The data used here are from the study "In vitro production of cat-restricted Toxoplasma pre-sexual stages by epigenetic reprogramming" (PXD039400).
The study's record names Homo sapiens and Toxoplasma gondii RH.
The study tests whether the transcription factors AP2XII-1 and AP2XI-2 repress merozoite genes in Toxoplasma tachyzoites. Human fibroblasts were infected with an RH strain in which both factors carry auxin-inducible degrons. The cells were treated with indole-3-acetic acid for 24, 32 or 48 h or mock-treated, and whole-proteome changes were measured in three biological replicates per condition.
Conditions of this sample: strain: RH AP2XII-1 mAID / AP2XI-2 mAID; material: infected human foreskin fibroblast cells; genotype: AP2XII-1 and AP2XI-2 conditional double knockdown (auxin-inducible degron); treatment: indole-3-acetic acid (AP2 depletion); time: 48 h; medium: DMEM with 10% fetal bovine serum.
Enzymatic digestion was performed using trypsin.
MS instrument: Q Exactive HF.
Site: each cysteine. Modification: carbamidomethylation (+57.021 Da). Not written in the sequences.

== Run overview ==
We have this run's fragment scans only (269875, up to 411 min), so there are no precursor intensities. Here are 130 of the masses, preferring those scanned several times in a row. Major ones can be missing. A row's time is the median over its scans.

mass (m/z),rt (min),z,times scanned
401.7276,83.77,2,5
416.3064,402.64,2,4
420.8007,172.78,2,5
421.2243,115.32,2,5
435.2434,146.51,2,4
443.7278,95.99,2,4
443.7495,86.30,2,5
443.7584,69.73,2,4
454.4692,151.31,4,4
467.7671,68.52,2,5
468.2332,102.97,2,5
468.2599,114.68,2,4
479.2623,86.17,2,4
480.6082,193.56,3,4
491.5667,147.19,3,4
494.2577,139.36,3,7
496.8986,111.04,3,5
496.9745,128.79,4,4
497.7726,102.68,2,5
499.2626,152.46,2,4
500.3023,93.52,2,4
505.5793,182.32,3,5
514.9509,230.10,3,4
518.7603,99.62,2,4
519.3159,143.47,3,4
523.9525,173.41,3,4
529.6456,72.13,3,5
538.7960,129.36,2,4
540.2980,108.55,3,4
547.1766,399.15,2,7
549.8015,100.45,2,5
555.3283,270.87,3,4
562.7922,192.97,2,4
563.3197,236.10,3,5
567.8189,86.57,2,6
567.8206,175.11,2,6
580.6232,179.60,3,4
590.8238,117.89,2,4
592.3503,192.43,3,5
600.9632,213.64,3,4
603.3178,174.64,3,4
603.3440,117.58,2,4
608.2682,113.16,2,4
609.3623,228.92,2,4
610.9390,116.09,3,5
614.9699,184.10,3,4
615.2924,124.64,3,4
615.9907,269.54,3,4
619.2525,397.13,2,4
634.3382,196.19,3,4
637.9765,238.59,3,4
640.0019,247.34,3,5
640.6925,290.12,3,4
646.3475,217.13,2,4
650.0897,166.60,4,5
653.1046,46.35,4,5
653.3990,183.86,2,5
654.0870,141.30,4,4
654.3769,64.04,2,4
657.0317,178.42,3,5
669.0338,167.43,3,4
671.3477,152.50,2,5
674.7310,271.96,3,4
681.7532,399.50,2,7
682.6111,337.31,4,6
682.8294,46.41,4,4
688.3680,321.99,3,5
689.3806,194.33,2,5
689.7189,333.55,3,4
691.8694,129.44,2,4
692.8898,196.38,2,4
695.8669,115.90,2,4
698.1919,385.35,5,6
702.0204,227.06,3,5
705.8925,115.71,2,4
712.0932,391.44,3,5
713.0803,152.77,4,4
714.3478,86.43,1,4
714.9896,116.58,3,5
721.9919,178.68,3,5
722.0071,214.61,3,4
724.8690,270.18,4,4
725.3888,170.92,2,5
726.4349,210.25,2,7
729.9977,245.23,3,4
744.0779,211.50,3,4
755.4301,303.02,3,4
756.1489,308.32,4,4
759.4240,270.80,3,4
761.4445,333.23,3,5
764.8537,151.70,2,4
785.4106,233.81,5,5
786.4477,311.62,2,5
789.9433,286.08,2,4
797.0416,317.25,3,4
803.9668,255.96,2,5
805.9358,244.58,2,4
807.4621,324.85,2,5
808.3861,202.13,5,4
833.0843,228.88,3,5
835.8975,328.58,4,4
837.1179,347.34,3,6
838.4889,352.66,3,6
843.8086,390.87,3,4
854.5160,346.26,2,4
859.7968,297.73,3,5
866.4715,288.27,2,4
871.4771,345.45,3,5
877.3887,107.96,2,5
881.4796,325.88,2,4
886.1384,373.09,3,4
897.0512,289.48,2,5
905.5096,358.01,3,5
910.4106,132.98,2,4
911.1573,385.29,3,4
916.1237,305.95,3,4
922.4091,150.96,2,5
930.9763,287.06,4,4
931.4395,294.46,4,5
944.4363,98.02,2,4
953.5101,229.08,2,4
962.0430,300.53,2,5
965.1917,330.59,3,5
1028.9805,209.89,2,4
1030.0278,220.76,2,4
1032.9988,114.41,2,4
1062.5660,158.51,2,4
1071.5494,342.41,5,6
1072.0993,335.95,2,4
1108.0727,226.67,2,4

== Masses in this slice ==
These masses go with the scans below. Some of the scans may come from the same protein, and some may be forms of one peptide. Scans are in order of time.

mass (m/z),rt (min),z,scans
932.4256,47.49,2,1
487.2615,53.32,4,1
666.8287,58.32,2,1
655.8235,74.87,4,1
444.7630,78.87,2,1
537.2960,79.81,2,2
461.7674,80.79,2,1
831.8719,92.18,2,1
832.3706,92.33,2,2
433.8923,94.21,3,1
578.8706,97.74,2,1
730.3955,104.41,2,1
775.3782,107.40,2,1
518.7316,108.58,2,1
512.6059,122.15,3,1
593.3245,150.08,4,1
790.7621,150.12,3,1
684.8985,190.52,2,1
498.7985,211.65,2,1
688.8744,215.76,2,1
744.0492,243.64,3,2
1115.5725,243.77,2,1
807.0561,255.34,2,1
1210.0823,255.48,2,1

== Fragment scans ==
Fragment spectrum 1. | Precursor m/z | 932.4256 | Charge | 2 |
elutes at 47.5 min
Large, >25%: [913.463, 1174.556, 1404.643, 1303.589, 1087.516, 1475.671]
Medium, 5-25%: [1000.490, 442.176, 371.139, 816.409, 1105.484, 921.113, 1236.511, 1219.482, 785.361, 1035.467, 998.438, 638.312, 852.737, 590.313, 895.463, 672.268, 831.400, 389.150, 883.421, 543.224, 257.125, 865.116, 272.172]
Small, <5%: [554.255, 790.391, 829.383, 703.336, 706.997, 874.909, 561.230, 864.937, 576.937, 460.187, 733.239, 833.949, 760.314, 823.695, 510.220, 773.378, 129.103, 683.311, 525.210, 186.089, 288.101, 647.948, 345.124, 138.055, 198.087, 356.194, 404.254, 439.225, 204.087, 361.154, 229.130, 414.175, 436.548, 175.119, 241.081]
Candidate peptides:
1) [Acetyl]-MNTATESSSPPEGEKEK | probable, 90%
Protein: SWI2/SNF2 ISWI-like (AT hook) (TGRH88_078180, A0A7J6K661, Toxoplasma gondii)
Peak labels:
- y1-H2O, 129.103
- b2, 288.101
- a3, 361.154
- b3-H2O, 371.139
- b3, 389.150
- y3, 404.254
- b4-H2O, 442.176
- b4, 460.187
- int PPEGE, 510.220
- b5-H2O, 543.224
- b5, 561.230
- y5, 590.313
- int PPEGEK, 638.312
- b6-H2O, 672.268
- y7, 816.409
- y8-H2O, 895.463
- y8, 913.463
- y9, 1000.490
- y10, 1087.516
- y11, 1174.556
- y12, 1303.589
- y13, 1404.643
- y14, 1475.671

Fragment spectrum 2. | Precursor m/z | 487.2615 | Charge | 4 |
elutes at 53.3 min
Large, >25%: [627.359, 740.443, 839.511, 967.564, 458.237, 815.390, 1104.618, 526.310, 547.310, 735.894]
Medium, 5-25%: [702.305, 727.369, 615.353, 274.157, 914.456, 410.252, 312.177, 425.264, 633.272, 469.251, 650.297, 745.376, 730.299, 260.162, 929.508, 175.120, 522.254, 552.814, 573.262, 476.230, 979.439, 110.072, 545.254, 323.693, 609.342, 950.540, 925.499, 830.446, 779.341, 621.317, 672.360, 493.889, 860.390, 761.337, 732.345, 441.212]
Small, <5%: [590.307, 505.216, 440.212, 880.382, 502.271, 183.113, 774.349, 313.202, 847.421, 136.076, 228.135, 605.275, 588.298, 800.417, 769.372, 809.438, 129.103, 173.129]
Candidate peptides:
1) LNTEQQQHQVITTLHR | secure, 99%
Protein: SWI2/SNF2 ISWI-like (AT hook) (TGRH88_078180, A0A7J6K661, Toxoplasma gondii)
Peak labels:
- H immonium, 110.072
- y1, 175.120
- b2, 228.135
- y2, 312.177
- y3, 425.264
- b4-H2O, 440.212
- y4, 526.310
- b9-H2O^2, 545.254
- y9^2, 552.814
- y5-H2O, 609.342
- y5, 627.359
- y11-NH3^2, 672.360
- y12-H2O^2, 735.894
- y6, 740.443
- y13-H2O^2, 800.417
- y13^2, 809.438
- y7, 839.511
- y8-NH3, 950.540
- y8, 967.564
- y9, 1104.618

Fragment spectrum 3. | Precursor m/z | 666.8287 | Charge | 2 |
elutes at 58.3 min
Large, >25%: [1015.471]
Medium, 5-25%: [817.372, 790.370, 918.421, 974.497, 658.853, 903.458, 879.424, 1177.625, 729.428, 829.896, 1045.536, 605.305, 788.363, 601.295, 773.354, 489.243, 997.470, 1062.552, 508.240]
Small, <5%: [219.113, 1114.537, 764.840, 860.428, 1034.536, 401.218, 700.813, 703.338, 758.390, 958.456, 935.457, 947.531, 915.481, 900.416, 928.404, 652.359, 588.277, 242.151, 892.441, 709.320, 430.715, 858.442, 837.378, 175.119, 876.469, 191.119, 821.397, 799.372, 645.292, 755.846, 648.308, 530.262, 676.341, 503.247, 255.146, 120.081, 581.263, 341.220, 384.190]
Candidate peptides:
1) FAVPTSEAEPER | secure, 99%
Protein: SWI2/SNF2 ISWI-like (AT hook) (TGRH88_078180, A0A7J6K661, Toxoplasma gondii)
Peak labels:
- F immonium, 120.081
- y1, 175.119
- a2, 191.119
- b2, 219.113
- y3-NH3, 384.190
- y3, 401.218
- y9^2, 508.240
- y4, 530.262
- y5, 601.295
- y7, 817.372
- y8-H2O, 900.416
- y8, 918.421
- y9-H2O, 997.470
- y9, 1015.471
- y10, 1114.537
Further peaks fit a co-eluting peptide: IATAALSVDANER/2 at m/z 665.85, with y4 489.243, y6 703.338, y7 790.370, y8 903.458, y9 974.497, y10 1045.536

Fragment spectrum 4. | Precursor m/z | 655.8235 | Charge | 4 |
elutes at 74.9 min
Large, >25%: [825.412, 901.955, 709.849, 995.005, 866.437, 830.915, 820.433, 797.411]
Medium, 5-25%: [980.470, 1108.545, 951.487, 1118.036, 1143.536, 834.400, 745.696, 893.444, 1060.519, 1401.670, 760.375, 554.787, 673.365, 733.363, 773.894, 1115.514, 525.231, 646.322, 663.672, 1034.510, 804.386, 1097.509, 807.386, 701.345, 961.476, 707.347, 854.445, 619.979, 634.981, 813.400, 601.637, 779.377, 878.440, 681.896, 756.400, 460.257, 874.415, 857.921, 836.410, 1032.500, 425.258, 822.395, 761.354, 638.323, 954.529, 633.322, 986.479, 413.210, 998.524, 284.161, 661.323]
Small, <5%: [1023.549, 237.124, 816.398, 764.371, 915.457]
Candidate peptides:
1) GAASVDMSVAANKPGSVESELSSDRR | probable, 90%
Protein: SWI2/SNF2 ISWI-like (AT hook) (TGRH88_078180, A0A7J6K661, Toxoplasma gondii)
Peak labels:
- y17^3, 601.637
- y12^2, 661.323
- y19^3, 663.672
- y13-NH3^2, 701.345
- y20^3, 707.347
- y13^2, 709.849
- y21^3, 745.696
- y14^2, 773.894
- y15-NH3^2, 822.395
- y15^2, 830.915
- b18^2, 836.410
- y16-NH3^2, 857.921
- y16^2, 866.437
- y17-NH3^2, 893.444
- y17^2, 901.955
- y18^2, 951.487
- y19-NH3^2, 986.479
- y19^2, 995.005
- y20^2, 1060.519
- y21^2, 1118.036
- y13-NH3, 1401.670

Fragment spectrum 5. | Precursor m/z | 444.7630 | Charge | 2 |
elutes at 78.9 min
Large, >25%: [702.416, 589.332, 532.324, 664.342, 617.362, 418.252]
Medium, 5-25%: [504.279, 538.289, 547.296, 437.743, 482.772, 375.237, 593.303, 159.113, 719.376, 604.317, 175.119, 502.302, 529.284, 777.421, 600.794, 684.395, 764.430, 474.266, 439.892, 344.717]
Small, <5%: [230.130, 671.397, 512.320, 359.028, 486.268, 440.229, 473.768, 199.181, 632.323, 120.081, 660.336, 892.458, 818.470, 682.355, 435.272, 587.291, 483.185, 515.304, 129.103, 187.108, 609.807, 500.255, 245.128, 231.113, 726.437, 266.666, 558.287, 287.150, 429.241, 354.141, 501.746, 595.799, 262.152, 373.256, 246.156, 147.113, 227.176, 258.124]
Candidate peptides:
1) SVLSEVVR | secure, 99%
Protein: SWI2/SNF2 ISWI-like (AT hook) (TGRH88_078180, A0A7J6K661, Toxoplasma gondii)
Peak labels:
- a2, 159.113
- y1, 175.119
- b2, 187.108
- y3, 373.256
- y4, 502.302
- y5, 589.332
- y6, 702.416

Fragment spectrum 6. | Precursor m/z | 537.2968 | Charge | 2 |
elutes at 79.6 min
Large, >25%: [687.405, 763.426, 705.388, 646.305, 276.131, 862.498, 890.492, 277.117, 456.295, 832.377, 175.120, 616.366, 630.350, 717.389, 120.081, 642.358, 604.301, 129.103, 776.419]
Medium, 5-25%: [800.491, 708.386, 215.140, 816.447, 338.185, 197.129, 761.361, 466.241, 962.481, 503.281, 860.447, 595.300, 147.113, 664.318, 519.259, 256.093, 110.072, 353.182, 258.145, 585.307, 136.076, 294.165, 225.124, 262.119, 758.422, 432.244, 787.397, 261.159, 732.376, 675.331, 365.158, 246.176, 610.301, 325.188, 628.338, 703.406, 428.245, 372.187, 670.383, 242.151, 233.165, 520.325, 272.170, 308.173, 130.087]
Candidate peptides:
1) DSALALAEGVK | secure, 98%
Protein: SWI2/SNF2 ISWI-like (AT hook) (TGRH88_078180, A0A7J6K661, Toxoplasma gondii)
Peak labels:
- y1-H2O, 129.103
- y1-NH3, 130.087
- y1, 147.113
- b3-H2O, 256.093
- y4, 432.244
- y5, 503.281
- y6, 616.366
- y7-NH3, 670.383
- y7, 687.405
- y8, 800.491

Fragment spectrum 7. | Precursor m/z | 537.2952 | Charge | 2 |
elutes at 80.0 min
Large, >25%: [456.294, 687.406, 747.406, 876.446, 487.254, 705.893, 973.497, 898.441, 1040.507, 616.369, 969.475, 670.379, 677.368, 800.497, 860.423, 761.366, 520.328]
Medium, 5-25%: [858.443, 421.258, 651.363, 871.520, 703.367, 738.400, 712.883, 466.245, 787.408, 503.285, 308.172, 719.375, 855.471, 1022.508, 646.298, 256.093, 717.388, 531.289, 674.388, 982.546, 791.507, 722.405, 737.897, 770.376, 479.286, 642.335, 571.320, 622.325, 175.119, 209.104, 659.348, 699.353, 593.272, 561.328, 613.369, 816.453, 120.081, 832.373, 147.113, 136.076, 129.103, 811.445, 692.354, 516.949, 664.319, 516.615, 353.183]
Same precursor as scan 6 and at about the same time. Shared peaks include that scan's y1, y5, y6, y7 and y8.
Candidate peptides:
1) DSALALAEGVK | secure, 98%
Protein: SWI2/SNF2 ISWI-like (AT hook) (TGRH88_078180, A0A7J6K661, Toxoplasma gondii)
Peak labels:
- y1-H2O, 129.103
- y1, 147.113
- b3-H2O, 256.093
- y5, 503.285
- y6, 616.369
- y7-NH3, 670.379
- y7, 687.406
- y8, 800.497
- y9, 871.520
Further peaks fit a co-eluting peptide: VPEWVDTVK/2 at m/z 536.79, with y5 561.328, y6 747.406, y7 876.446, y8 973.497

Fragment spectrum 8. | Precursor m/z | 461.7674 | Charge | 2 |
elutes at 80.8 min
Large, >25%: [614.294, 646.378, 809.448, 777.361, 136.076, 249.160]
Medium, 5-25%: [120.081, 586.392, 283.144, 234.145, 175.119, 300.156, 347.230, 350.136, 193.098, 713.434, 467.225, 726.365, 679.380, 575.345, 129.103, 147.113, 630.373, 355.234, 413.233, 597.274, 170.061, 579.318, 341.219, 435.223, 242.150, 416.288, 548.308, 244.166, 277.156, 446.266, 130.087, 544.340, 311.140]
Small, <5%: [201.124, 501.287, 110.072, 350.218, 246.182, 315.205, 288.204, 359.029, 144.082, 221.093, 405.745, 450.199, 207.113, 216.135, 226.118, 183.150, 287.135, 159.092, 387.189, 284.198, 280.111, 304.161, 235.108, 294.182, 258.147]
Candidate peptides:
1) LYADILSK | secure, 99%
Protein: SWI2/SNF2 ISWI-like (AT hook) (TGRH88_078180, A0A7J6K661, Toxoplasma gondii)
Peak labels:
- y1-H2O, 129.103
- y1-NH3, 130.087
- Y immonium, 136.076
- y1, 147.113
- y2-H2O, 216.135
- y2, 234.145
- a2, 249.160
- b2, 277.156
- int ADI, 300.156
- y3, 347.230
- int YAD, 350.136
- y5, 575.345
- y6, 646.378
- y7, 809.448

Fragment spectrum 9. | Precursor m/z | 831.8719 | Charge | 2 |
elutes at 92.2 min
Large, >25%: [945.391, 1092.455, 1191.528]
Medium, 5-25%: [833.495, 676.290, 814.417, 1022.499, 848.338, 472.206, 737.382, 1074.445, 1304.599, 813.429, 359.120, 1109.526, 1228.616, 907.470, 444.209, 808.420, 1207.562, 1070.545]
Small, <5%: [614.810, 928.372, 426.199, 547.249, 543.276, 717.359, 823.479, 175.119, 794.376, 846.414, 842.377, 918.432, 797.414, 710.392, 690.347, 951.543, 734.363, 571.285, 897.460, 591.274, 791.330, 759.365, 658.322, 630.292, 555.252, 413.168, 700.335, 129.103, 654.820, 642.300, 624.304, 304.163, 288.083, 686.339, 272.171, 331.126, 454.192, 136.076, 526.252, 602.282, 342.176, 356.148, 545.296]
Candidate peptides:
1) N[Deamidated]GDALVFPGDEGEEGR | secure, 98%
Protein: SWI2/SNF2 ISWI-like (AT hook) (TGRH88_078180, A0A7J6K661, Toxoplasma gondii)
Peak labels:
- y1, 175.119
- b3, 288.083
- a4, 331.126
- b4, 359.120
- a5, 444.209
- b5-H2O, 454.192
- b5, 472.206
- y5, 547.249
- y6, 676.290
- b7-H2O, 700.335
- y8, 848.338
- y9-NH3, 928.372
- y9, 945.391
- y10-H2O, 1074.445
- y10, 1092.455
- y11, 1191.528

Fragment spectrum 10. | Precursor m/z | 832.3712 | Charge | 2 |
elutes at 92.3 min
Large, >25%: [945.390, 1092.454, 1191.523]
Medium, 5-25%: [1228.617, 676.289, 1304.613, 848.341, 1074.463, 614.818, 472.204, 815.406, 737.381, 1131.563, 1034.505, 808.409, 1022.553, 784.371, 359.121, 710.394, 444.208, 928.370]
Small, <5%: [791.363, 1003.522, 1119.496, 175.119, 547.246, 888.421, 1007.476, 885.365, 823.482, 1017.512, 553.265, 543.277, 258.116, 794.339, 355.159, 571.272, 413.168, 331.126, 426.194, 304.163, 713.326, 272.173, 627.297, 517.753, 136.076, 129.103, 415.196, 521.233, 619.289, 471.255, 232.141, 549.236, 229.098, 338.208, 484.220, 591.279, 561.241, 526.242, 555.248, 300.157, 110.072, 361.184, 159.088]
Candidate peptides:
1) N[Deamidated]GDALVFPGDEGEEGR with an M+1 precursor | probable, 90%
Protein: SWI2/SNF2 ISWI-like (AT hook) (TGRH88_078180, A0A7J6K661, Toxoplasma gondii)
Peak labels:
- y1, 175.119
- y2, 232.141
- int DAL, 300.157
- a4, 331.126
- b4, 359.121
- y3, 361.184
- a5, 444.208
- b5, 472.204
- a6, 543.277
- y5, 547.246
- b6-H2O, 553.265
- b6, 571.272
- y6, 676.289
- y8, 848.341
- y9-NH3, 928.370
- y9, 945.390
- y10, 1092.454
- y11, 1191.523
- y12, 1304.613

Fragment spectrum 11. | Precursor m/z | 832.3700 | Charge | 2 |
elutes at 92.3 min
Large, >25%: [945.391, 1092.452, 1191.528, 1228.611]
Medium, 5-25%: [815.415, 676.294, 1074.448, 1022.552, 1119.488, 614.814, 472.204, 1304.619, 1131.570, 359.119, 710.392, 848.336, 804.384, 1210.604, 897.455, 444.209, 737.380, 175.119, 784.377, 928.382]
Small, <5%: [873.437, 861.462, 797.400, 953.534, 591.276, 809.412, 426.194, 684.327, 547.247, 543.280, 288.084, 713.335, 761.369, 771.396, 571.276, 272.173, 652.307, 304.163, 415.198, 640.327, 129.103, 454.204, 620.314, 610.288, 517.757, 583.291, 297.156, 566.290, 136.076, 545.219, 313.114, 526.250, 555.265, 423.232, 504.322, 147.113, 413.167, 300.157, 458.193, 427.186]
Candidate peptides:
1) N[Deamidated]GDALVFPGDEGEEGR with an M+1 precursor | probable, 90%
Protein: SWI2/SNF2 ISWI-like (AT hook) (TGRH88_078180, A0A7J6K661, Toxoplasma gondii)
Peak labels:
- y1, 175.119
- b3, 288.084
- int DAL, 300.157
- b4, 359.119
- a5, 444.209
- b5, 472.204
- a6, 543.280
- y5, 547.247
- b6, 571.276
- y6, 676.294
- y8, 848.336
- y9-NH3, 928.382
- y9, 945.391
- y10-H2O, 1074.448
- y10, 1092.452
- y11, 1191.528
- y12, 1304.619

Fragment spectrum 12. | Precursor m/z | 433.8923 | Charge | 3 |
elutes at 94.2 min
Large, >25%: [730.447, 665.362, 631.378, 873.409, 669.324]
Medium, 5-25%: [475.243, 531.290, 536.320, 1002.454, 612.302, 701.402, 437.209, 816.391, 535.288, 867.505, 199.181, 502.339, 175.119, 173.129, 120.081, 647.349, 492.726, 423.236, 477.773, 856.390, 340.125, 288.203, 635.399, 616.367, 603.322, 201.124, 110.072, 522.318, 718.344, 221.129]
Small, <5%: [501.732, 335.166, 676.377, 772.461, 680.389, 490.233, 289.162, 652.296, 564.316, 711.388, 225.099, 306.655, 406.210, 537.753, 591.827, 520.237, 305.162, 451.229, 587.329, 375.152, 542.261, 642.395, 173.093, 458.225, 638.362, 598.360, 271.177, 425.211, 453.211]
Candidate peptides:
1) LLAEGFGHWNR | secure, 99%
Protein: SWI2/SNF2 ISWI-like (AT hook) (TGRH88_078180, A0A7J6K661, Toxoplasma gondii)
Peak labels:
- H immonium, 110.072
- F immonium, 120.081
- y1, 175.119
- a2, 199.181
- y2, 289.162
- y4^2, 306.655
- y5^2, 335.166
- y7^2, 437.209
- y3, 475.243
- y8-H2O^2, 492.726
- y8^2, 501.732
- y4, 612.302
- y5-NH3, 652.296
- y5, 669.324
- y6, 816.391
- y7-NH3, 856.390
- y7, 873.409
- y8, 1002.454
Further peaks fit a co-eluting peptide: LLDSHVETILR/3 at m/z 432.58, with y2 288.203, y4 502.339, y5 631.378, b6 665.362, y6 730.447, y7 867.505

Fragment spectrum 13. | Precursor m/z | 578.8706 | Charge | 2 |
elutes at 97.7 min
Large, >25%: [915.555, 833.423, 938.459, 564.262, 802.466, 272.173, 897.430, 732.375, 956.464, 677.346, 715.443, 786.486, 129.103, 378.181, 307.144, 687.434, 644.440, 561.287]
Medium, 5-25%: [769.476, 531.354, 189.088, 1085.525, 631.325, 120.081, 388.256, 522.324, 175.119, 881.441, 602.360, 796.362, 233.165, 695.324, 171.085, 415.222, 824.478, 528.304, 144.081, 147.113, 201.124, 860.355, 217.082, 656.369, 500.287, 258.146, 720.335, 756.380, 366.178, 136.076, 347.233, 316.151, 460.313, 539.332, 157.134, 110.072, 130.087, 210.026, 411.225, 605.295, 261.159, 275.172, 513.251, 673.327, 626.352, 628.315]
Candidate peptides:
1) LKLDSLVIQK | probable, 95%
Protein: SWI2/SNF2 ISWI-like (AT hook) (TGRH88_078180, A0A7J6K661, Toxoplasma gondii)
Peak labels:
- y1-H2O, 129.103
- y1-NH3, 130.087
- y1, 147.113
- y2-NH3, 258.146
- y2, 275.172
- int LDS, 316.151
- y3, 388.256
- y9^2, 522.324
- y6, 687.434
- b7, 769.476
- y7, 802.466
- y8, 915.555
Further peaks fit a co-eluting peptide: SEGGFIWACK/2 at m/z 577.77, with b2 217.082, y2 307.144, y3 378.181, y4 564.262, y5 677.346, y8 938.459

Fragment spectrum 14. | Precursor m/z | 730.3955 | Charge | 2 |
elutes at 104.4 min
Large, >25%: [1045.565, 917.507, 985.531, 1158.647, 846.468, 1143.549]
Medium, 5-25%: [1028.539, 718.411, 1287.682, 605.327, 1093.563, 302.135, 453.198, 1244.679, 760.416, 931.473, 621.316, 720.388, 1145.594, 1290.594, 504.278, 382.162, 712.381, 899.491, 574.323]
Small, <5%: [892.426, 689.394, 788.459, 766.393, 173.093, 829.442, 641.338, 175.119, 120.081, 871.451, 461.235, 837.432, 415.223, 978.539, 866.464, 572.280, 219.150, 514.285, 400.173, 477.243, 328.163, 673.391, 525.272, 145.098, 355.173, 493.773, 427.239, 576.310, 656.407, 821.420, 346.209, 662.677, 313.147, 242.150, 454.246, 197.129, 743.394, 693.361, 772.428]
Candidate peptides:
1) TAEIQAQLTSLER | secure, 99%
Protein: SWI2/SNF2 ISWI-like (AT hook) (TGRH88_078180, A0A7J6K661, Toxoplasma gondii)
Peak labels:
- a2, 145.098
- b2, 173.093
- y1, 175.119
- int IQ, 242.150
- b3, 302.135
- int QAQ, 328.163
- b4, 415.223
- y4, 504.278
- y9-H2O^2, 514.285
- b5-H2O, 525.272
- y5, 605.327
- y6, 718.411
- y7-NH3, 829.442
- y7, 846.468
- y8-H2O, 899.491
- y8, 917.507
- y9-NH3, 1028.539
- y9, 1045.565
- y10, 1158.647
- y11, 1287.682
Further peaks fit a co-eluting peptide: QPFVPQSVLDAQK/2 at m/z 728.89, with y3 346.209, y4 461.235, y5 574.323, y6 673.391, y7 760.416, y9 985.531

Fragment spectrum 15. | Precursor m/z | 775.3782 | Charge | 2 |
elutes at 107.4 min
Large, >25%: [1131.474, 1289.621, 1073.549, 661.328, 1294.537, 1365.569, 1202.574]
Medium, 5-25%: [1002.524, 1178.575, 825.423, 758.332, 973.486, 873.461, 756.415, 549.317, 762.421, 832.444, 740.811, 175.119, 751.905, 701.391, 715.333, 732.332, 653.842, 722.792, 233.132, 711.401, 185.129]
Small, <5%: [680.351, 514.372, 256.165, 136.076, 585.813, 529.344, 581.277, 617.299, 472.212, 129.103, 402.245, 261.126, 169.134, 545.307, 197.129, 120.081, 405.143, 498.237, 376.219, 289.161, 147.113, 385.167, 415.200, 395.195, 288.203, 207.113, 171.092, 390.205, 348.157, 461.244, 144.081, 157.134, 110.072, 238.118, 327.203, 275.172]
Candidate peptides:
1) M[Oxidation]LSEAEEDDILLR | secure, 99%
Protein: SWI2/SNF2 ISWI-like (AT hook) (TGRH88_078180, A0A7J6K661, Toxoplasma gondii)
Peak labels:
- y1, 175.119
- b2-CH4SO, 197.129
- a2, 233.132
- b2, 261.126
- y2, 288.203
- b3, 348.157
- y4, 514.372
- y7, 873.461
- y8, 1002.524
- y9, 1073.549
- y10, 1202.574
- y11, 1289.621

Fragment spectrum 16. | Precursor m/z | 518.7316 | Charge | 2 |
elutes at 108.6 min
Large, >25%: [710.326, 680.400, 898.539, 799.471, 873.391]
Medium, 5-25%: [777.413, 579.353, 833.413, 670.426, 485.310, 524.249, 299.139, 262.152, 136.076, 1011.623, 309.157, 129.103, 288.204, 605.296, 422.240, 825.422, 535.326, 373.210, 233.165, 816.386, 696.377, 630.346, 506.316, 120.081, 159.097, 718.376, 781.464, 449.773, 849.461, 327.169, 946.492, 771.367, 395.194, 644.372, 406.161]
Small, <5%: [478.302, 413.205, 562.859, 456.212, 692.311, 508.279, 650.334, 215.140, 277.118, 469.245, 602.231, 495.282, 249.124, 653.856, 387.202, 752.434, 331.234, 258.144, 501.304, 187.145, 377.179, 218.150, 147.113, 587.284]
Candidate peptides:
1) YYWFDSR | secure, 99%
Protein: SWI2/SNF2 ISWI-like (AT hook) (TGRH88_078180, A0A7J6K661, Toxoplasma gondii)
Peak labels:
- F immonium, 120.081
- Y immonium, 136.076
- y2, 262.152
- a2, 299.139
- y3, 377.179
- y4, 524.249
- y5-H2O, 692.311
- y5, 710.326
- y6, 873.391

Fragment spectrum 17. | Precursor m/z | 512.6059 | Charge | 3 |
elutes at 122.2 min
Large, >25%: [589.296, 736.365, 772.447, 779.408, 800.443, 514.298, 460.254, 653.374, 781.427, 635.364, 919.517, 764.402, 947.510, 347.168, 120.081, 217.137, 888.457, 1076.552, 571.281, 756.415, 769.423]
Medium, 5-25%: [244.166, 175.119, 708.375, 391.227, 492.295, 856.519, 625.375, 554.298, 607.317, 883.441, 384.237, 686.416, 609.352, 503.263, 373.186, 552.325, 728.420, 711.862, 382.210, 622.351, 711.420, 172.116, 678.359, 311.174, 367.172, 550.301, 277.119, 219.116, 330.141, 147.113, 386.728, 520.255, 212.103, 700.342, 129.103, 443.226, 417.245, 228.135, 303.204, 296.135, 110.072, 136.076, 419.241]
Candidate peptides:
1) LNRPATFFELGDR | secure, 99%
Protein: SWI2/SNF2 ISWI-like (AT hook) (TGRH88_078180, A0A7J6K661, Toxoplasma gondii)
Peak labels:
- F immonium, 120.081
- y1, 175.119
- b2, 228.135
- int FE, 277.119
- y3-NH3, 330.141
- y3, 347.168
- b3, 384.237
- y4-NH3, 443.226
- y4, 460.254
- b5, 552.325
- y5-H2O, 571.281
- y5, 589.296
- b6-H2O, 635.364
- b6, 653.374
- y12^2, 711.862
- y6, 736.365
- a7, 772.447
- b7, 800.443
- y7, 883.441
- a8, 919.517
- b8, 947.510
- b9, 1076.552

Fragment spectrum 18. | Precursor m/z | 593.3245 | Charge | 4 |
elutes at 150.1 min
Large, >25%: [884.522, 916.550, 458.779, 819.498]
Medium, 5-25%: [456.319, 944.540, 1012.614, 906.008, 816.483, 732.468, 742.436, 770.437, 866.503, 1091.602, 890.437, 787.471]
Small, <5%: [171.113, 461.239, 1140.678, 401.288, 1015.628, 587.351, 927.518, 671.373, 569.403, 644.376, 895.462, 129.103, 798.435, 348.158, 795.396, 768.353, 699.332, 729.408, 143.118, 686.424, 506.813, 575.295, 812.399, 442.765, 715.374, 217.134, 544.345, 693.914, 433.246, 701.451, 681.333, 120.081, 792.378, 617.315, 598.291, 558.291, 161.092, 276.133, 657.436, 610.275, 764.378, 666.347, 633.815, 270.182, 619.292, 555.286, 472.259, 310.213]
Candidate peptides:
1) TSAGDKPETPVFQKPTVADLLR | secure, 99%
Protein: SWI2/SNF2 ISWI-like (AT hook) (TGRH88_078180, A0A7J6K661, Toxoplasma gondii)
Peak labels:
- F immonium, 120.081
- a2, 161.092
- int FQ, 276.133
- y3, 401.288
- y8^2, 442.765
- int PVFQ, 472.259
- y9^2, 506.813
- y5, 587.351
- y11^2, 644.376
- y6, 686.424
- y12^2, 693.914
- y13^2, 742.436
- b8-H2O, 768.353
- y7-NH3, 770.437
- y7, 787.471
- y8-H2O, 866.503
- y8, 884.522
- y16^2, 906.008
- y9, 1012.614
- y20^2, 1091.602
- y10, 1140.678
Further peaks fit a co-eluting peptide: AVVPSYIPLVK/2 at m/z 593.37, with b2 171.113, b3 270.182, y4 456.319, y5 569.403, y6 732.468, y7 819.498, y8 916.550, y9 1015.628

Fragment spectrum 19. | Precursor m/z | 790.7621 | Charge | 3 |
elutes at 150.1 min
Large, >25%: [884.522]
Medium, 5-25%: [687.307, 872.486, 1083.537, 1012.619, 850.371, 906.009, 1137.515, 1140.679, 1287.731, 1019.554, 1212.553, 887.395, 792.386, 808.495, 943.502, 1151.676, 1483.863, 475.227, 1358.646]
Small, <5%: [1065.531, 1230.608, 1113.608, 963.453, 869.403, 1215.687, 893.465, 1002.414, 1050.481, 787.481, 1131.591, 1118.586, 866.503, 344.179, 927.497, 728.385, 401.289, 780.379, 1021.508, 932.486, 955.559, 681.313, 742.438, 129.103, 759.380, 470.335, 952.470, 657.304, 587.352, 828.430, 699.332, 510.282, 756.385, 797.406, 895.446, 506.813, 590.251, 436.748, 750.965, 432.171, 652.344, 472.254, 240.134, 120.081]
The same neutral mass as scan 18, in a different charge state and at about the same time. Shared peaks include scan 18's y3, y5, y8, y9, y9^2, y10, y13^2 and y16^2.
Candidate peptides:
1) TSAGDKPETPVFQKPTVADLLR | probable, 90%
Protein: SWI2/SNF2 ISWI-like (AT hook) (TGRH88_078180, A0A7J6K661, Toxoplasma gondii)
Peak labels:
- F immonium, 120.081
- y3, 401.289
- b5, 432.171
- int PVFQ, 472.254
- y9^2, 506.813
- y5, 587.352
- y13^2, 742.438
- y8-H2O, 866.503
- b9-H2O, 869.403
- y8, 884.522
- y16^2, 906.009
- y9, 1012.619
- b11-H2O, 1065.531
- b11, 1083.537
- y10, 1140.679
- b12, 1230.608
- y11, 1287.731
- y13, 1483.863
Further peaks fit a co-eluting peptide: LKPDTPYTITVSSLYPDGEGGR/3 at m/z 789.40, with y5 475.227, y6 590.251, y7 687.307, y8 850.371, y9 963.453, y10 1050.481, y11 1137.515

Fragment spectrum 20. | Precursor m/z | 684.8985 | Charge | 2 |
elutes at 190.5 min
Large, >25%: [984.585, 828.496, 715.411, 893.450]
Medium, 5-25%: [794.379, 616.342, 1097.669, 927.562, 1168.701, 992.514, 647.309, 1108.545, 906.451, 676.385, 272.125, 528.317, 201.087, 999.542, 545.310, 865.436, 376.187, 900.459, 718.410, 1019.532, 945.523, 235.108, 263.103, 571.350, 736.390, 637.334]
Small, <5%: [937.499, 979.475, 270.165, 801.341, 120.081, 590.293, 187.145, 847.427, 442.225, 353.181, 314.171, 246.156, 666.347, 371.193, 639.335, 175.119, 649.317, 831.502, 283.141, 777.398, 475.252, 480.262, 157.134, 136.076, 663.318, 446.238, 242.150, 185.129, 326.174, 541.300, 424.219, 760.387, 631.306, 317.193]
Candidate peptides:
1) AEALGVLVAVEAAR | secure, 99%
Protein: SWI2/SNF2 ISWI-like (AT hook) (TGRH88_078180, A0A7J6K661, Toxoplasma gondii)
Peak labels:
- int AL-CO, 157.134
- y1, 175.119
- int AL, 185.129
- b2, 201.087
- int ALG, 242.150
- y2, 246.156
- b3, 272.125
- int EAL, 314.171
- y3, 317.193
- int EALG, 371.193
- b5-H2O, 424.219
- y4, 446.238
- b6, 541.300
- y5, 545.310
- y6, 616.342
- p-NH3^2, 676.385
- y7, 715.411
- y8, 828.496
- y9, 927.562
- y10, 984.585
- y11, 1097.669
- y12, 1168.701

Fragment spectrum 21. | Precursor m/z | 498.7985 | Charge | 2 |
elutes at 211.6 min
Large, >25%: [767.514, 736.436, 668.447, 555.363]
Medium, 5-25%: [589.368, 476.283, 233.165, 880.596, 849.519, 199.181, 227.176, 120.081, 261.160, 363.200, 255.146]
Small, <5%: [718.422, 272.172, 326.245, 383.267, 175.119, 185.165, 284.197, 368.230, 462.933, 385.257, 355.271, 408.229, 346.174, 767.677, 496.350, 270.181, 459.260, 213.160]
Candidate peptides:
1) FLFLLSTR | favoured, 80%
2) FIFLLSTR | outside chance, 20%
Protein: SWI2/SNF2 ISWI-like (AT hook) (TGRH88_078180, A0A7J6K661, Toxoplasma gondii) (or a close relative)
Peak labels (best match):
- F immonium, 120.081
- y1, 175.119
- int LL-CO, 199.181
- int LL, 227.176
- a2, 233.165
- b2, 261.160
- y3-NH3, 346.174
- y3, 363.200
- b3, 408.229
- y4-NH3, 459.260
- y4, 476.283
- y5, 589.368
- y6-H2O, 718.422
- y6, 736.436
- y7, 849.519

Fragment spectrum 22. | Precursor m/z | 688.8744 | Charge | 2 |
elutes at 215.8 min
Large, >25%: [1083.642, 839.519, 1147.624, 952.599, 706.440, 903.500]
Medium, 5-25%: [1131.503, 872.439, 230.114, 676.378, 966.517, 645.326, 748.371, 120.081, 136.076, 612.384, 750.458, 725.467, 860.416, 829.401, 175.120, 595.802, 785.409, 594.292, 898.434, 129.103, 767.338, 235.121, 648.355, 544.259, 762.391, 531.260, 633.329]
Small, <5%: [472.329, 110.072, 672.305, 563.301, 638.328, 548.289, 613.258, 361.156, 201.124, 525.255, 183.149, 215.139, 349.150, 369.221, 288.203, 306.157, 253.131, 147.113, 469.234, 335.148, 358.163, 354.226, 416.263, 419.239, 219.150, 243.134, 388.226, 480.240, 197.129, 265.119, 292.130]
Candidate peptides:
1) TQMLNILM[Oxidation]QLR | secure, 99%
Protein: SWI2/SNF2 ISWI-like (AT hook) (TGRH88_078180, A0A7J6K661, Toxoplasma gondii)
Peak labels:
- y1, 175.120
- b2, 230.114
- y2, 288.203
- b3, 361.156
- y3, 416.263
- y4, 563.301
- y5-CH4SO, 612.384
- y5, 676.378
- y6-CH4SO, 725.467
- y7, 903.500
- y8-CH4SO, 952.599
- y9-CH4SO, 1083.642
- y9, 1147.624

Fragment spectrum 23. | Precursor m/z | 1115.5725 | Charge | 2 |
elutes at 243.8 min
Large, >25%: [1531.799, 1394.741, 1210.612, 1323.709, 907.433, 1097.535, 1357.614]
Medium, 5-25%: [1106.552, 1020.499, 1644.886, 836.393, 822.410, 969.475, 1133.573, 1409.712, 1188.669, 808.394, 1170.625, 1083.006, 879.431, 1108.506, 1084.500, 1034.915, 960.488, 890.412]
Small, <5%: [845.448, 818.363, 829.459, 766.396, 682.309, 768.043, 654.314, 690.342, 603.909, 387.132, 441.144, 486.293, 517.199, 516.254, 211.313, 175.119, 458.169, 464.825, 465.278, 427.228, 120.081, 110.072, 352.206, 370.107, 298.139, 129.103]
Candidate peptides:
1) GPSTNELHAILQFGAQEVYR | probable, 90%
Protein: SWI2/SNF2 ISWI-like (AT hook) (TGRH88_078180, A0A7J6K661, Toxoplasma gondii)
Peak labels:
- H immonium, 110.072
- F immonium, 120.081
- y1, 175.119
- b7-NH3, 682.309
- y13^2, 766.396
- a8, 808.394
- b8-H2O, 818.363
- y7, 822.410
- b8, 836.393
- a9, 879.431
- b9-NH3, 890.412
- b9, 907.433
- y8, 969.475
- b10, 1020.499
- y9, 1097.535
- p-H2O^2, 1106.552
- b11, 1133.573
- y10, 1210.612
- y11, 1323.709
- y12, 1394.741
- y13, 1531.799
- y14, 1644.886

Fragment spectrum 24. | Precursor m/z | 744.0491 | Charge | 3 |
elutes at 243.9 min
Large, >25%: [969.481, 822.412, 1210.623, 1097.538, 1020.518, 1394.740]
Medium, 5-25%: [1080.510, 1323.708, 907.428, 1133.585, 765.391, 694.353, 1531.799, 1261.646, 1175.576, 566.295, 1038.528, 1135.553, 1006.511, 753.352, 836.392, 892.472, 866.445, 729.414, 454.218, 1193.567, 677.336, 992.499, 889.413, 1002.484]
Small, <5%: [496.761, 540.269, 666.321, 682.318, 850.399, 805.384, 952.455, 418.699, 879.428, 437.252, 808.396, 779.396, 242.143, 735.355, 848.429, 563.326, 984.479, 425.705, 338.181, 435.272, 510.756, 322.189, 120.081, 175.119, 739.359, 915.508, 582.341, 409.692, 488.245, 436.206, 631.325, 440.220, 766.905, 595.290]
Same neutral mass as scan 23, at another charge and at about the same time. Recurring here: scan 23's y1, y7, y8, y9, y10, y11, y12 and y13.
Candidate peptides:
1) GPSTNELHAILQFGAQEVYR | secure, 99%
Protein: SWI2/SNF2 ISWI-like (AT hook) (TGRH88_078180, A0A7J6K661, Toxoplasma gondii)
Peak labels:
- F immonium, 120.081
- y1, 175.119
- int LHA, 322.189
- y2, 338.181
- b8-H2O^2, 409.692
- b8^2, 418.699
- int LHAI, 435.272
- y3, 437.252
- b9^2, 454.218
- b10^2, 510.756
- y9-H2O^2, 540.269
- y4, 566.295
- b12^2, 631.325
- y5, 694.353
- y6, 765.391
- y7-NH3, 805.384
- a8, 808.396
- y7, 822.412
- b8, 836.392
- a9, 879.428
- b9-H2O, 889.413
- b9, 907.428
- y8-NH3, 952.455
- y8, 969.481
- b10, 1020.518
- y18^2, 1038.528
- y9-NH3, 1080.510
- y9, 1097.538
- b11, 1133.585
- y10, 1210.623
- b12, 1261.646
- y11, 1323.708
- y12, 1394.740
- y13, 1531.799

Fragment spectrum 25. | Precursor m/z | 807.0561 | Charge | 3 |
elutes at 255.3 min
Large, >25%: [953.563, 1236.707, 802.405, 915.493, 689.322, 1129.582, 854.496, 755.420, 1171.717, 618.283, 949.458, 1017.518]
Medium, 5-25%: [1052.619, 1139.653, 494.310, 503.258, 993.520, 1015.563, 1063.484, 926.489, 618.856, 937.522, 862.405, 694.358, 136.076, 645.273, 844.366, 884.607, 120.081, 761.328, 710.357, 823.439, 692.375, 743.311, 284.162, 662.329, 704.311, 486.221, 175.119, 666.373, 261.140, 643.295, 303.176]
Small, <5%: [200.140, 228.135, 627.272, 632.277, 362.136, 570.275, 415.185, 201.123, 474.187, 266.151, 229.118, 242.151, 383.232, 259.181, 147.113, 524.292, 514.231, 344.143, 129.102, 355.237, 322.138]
Candidate peptides:
1) TQDESSITEADIDVILADAEQR | probable, 90%
Protein: SWI2/SNF2 ISWI-like (AT hook) (TGRH88_078180, A0A7J6K661, Toxoplasma gondii)
Peak labels:
- y1, 175.119
- y2, 303.176
- int DID, 344.143
- int ADID, 415.185
- b4, 474.187
- y4, 503.258
- y5, 618.283
- y6, 689.322
- b7-H2O, 743.311
- b7, 761.328
- y7, 802.405
- b8-H2O, 844.366
- y8, 915.493
- y10, 1129.582

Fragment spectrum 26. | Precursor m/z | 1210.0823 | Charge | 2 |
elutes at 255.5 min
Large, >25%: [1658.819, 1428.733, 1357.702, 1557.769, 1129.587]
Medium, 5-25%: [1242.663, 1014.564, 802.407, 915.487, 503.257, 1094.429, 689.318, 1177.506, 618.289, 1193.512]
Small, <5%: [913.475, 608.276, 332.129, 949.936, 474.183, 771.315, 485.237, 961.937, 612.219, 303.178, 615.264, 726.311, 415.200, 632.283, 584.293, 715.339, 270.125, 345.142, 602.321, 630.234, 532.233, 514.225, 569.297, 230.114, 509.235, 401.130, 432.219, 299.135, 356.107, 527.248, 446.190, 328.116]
The same neutral mass as scan 25, in a different charge state and at about the same time. Shared peaks include scan 25's b4, y2, y4, y5, y6, y7, y8 and y10.
Candidate peptides:
1) TQDESSITEADIDVILADAEQR | secure, 99%
Protein: SWI2/SNF2 ISWI-like (AT hook) (TGRH88_078180, A0A7J6K661, Toxoplasma gondii)
Peak labels:
- b2, 230.114
- y2, 303.178
- b3-NH3, 328.116
- b3, 345.142
- y3-NH3, 415.200
- y3, 432.219
- a4, 446.190
- b4, 474.183
- y4, 503.257
- y5, 618.289
- b6-H2O, 630.234
- y6, 689.318
- y7, 802.407
- y8, 915.487
- y9, 1014.564
- y10, 1129.587
- b11, 1177.506
- y11, 1242.663
- y12, 1357.702
- y13, 1428.733
- y14, 1557.769
- y15, 1658.819

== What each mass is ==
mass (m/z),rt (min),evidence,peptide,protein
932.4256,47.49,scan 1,[Acetyl]-MNTATESSSPPEGEKEK,SWI2/SNF2 ISWI-like (AT hook) (A0A7J6K661)
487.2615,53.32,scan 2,LNTEQQQHQVITTLHR,SWI2/SNF2 ISWI-like (AT hook) (A0A7J6K661)
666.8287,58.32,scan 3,FAVPTSEAEPER,SWI2/SNF2 ISWI-like (AT hook) (A0A7J6K661)
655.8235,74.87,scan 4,GAASVDMSVAANKPGSVESELSSDRR,SWI2/SNF2 ISWI-like (AT hook) (A0A7J6K661)
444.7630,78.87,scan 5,SVLSEVVR,SWI2/SNF2 ISWI-like (AT hook) (A0A7J6K661)
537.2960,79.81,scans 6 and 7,DSALALAEGVK,SWI2/SNF2 ISWI-like (AT hook) (A0A7J6K661)
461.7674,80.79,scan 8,LYADILSK,SWI2/SNF2 ISWI-like (AT hook) (A0A7J6K661)
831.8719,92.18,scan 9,N[Deamidated]GDALVFPGDEGEEGR,SWI2/SNF2 ISWI-like (AT hook) (A0A7J6K661)
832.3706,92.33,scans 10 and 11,N[Deamidated]GDALVFPGDEGEEGR with an M+1 precursor,SWI2/SNF2 ISWI-like (AT hook) (A0A7J6K661)
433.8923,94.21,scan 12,LLAEGFGHWNR,SWI2/SNF2 ISWI-like (AT hook) (A0A7J6K661)
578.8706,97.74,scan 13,LKLDSLVIQK,SWI2/SNF2 ISWI-like (AT hook) (A0A7J6K661)
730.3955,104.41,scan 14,TAEIQAQLTSLER,SWI2/SNF2 ISWI-like (AT hook) (A0A7J6K661)
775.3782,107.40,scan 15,M[Oxidation]LSEAEEDDILLR,SWI2/SNF2 ISWI-like (AT hook) (A0A7J6K661)
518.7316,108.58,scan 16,YYWFDSR,SWI2/SNF2 ISWI-like (AT hook) (A0A7J6K661)
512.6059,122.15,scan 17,LNRPATFFELGDR,SWI2/SNF2 ISWI-like (AT hook) (A0A7J6K661)
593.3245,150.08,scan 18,TSAGDKPETPVFQKPTVADLLR,SWI2/SNF2 ISWI-like (AT hook) (A0A7J6K661)
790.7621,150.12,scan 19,TSAGDKPETPVFQKPTVADLLR,SWI2/SNF2 ISWI-like (AT hook) (A0A7J6K661)
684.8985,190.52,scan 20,AEALGVLVAVEAAR,SWI2/SNF2 ISWI-like (AT hook) (A0A7J6K661)
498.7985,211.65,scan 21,FLFLLSTR (I or L uncertain),SWI2/SNF2 ISWI-like (AT hook) (A0A7J6K661) (or a close relative)
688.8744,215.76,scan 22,TQMLNILM[Oxidation]QLR,SWI2/SNF2 ISWI-like (AT hook) (A0A7J6K661)
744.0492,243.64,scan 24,GPSTNELHAILQFGAQEVYR,SWI2/SNF2 ISWI-like (AT hook) (A0A7J6K661)
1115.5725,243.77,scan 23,GPSTNELHAILQFGAQEVYR,SWI2/SNF2 ISWI-like (AT hook) (A0A7J6K661)
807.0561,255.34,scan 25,TQDESSITEADIDVILADAEQR,SWI2/SNF2 ISWI-like (AT hook) (A0A7J6K661)
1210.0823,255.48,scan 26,TQDESSITEADIDVILADAEQR,SWI2/SNF2 ISWI-like (AT hook) (A0A7J6K661)

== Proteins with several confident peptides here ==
- Scans 1, 2, 3, 4, 5, 6, 7, 8, 9, 10, 11, 12, 13, 14, 15, 16, 17, 18, 19, 20, 21, 22, 23, 24, 25 and 26: 20 peptides of SWI2/SNF2 ISWI-like (AT hook) (TGRH88_078180, A0A7J6K661, Toxoplasma gondii). These scans cover residues 1-43, 152-164, 338-345, 394-409, 446-453, 466-476, 575-582, 647-656, 668-722, 760-772, 850-860, 881-902, 1011-1024, 1026-1037, 1182-1192, 1337-1343 and 1421-1436 of its 1556 residues. 1 of the peptides could also come from a close relative.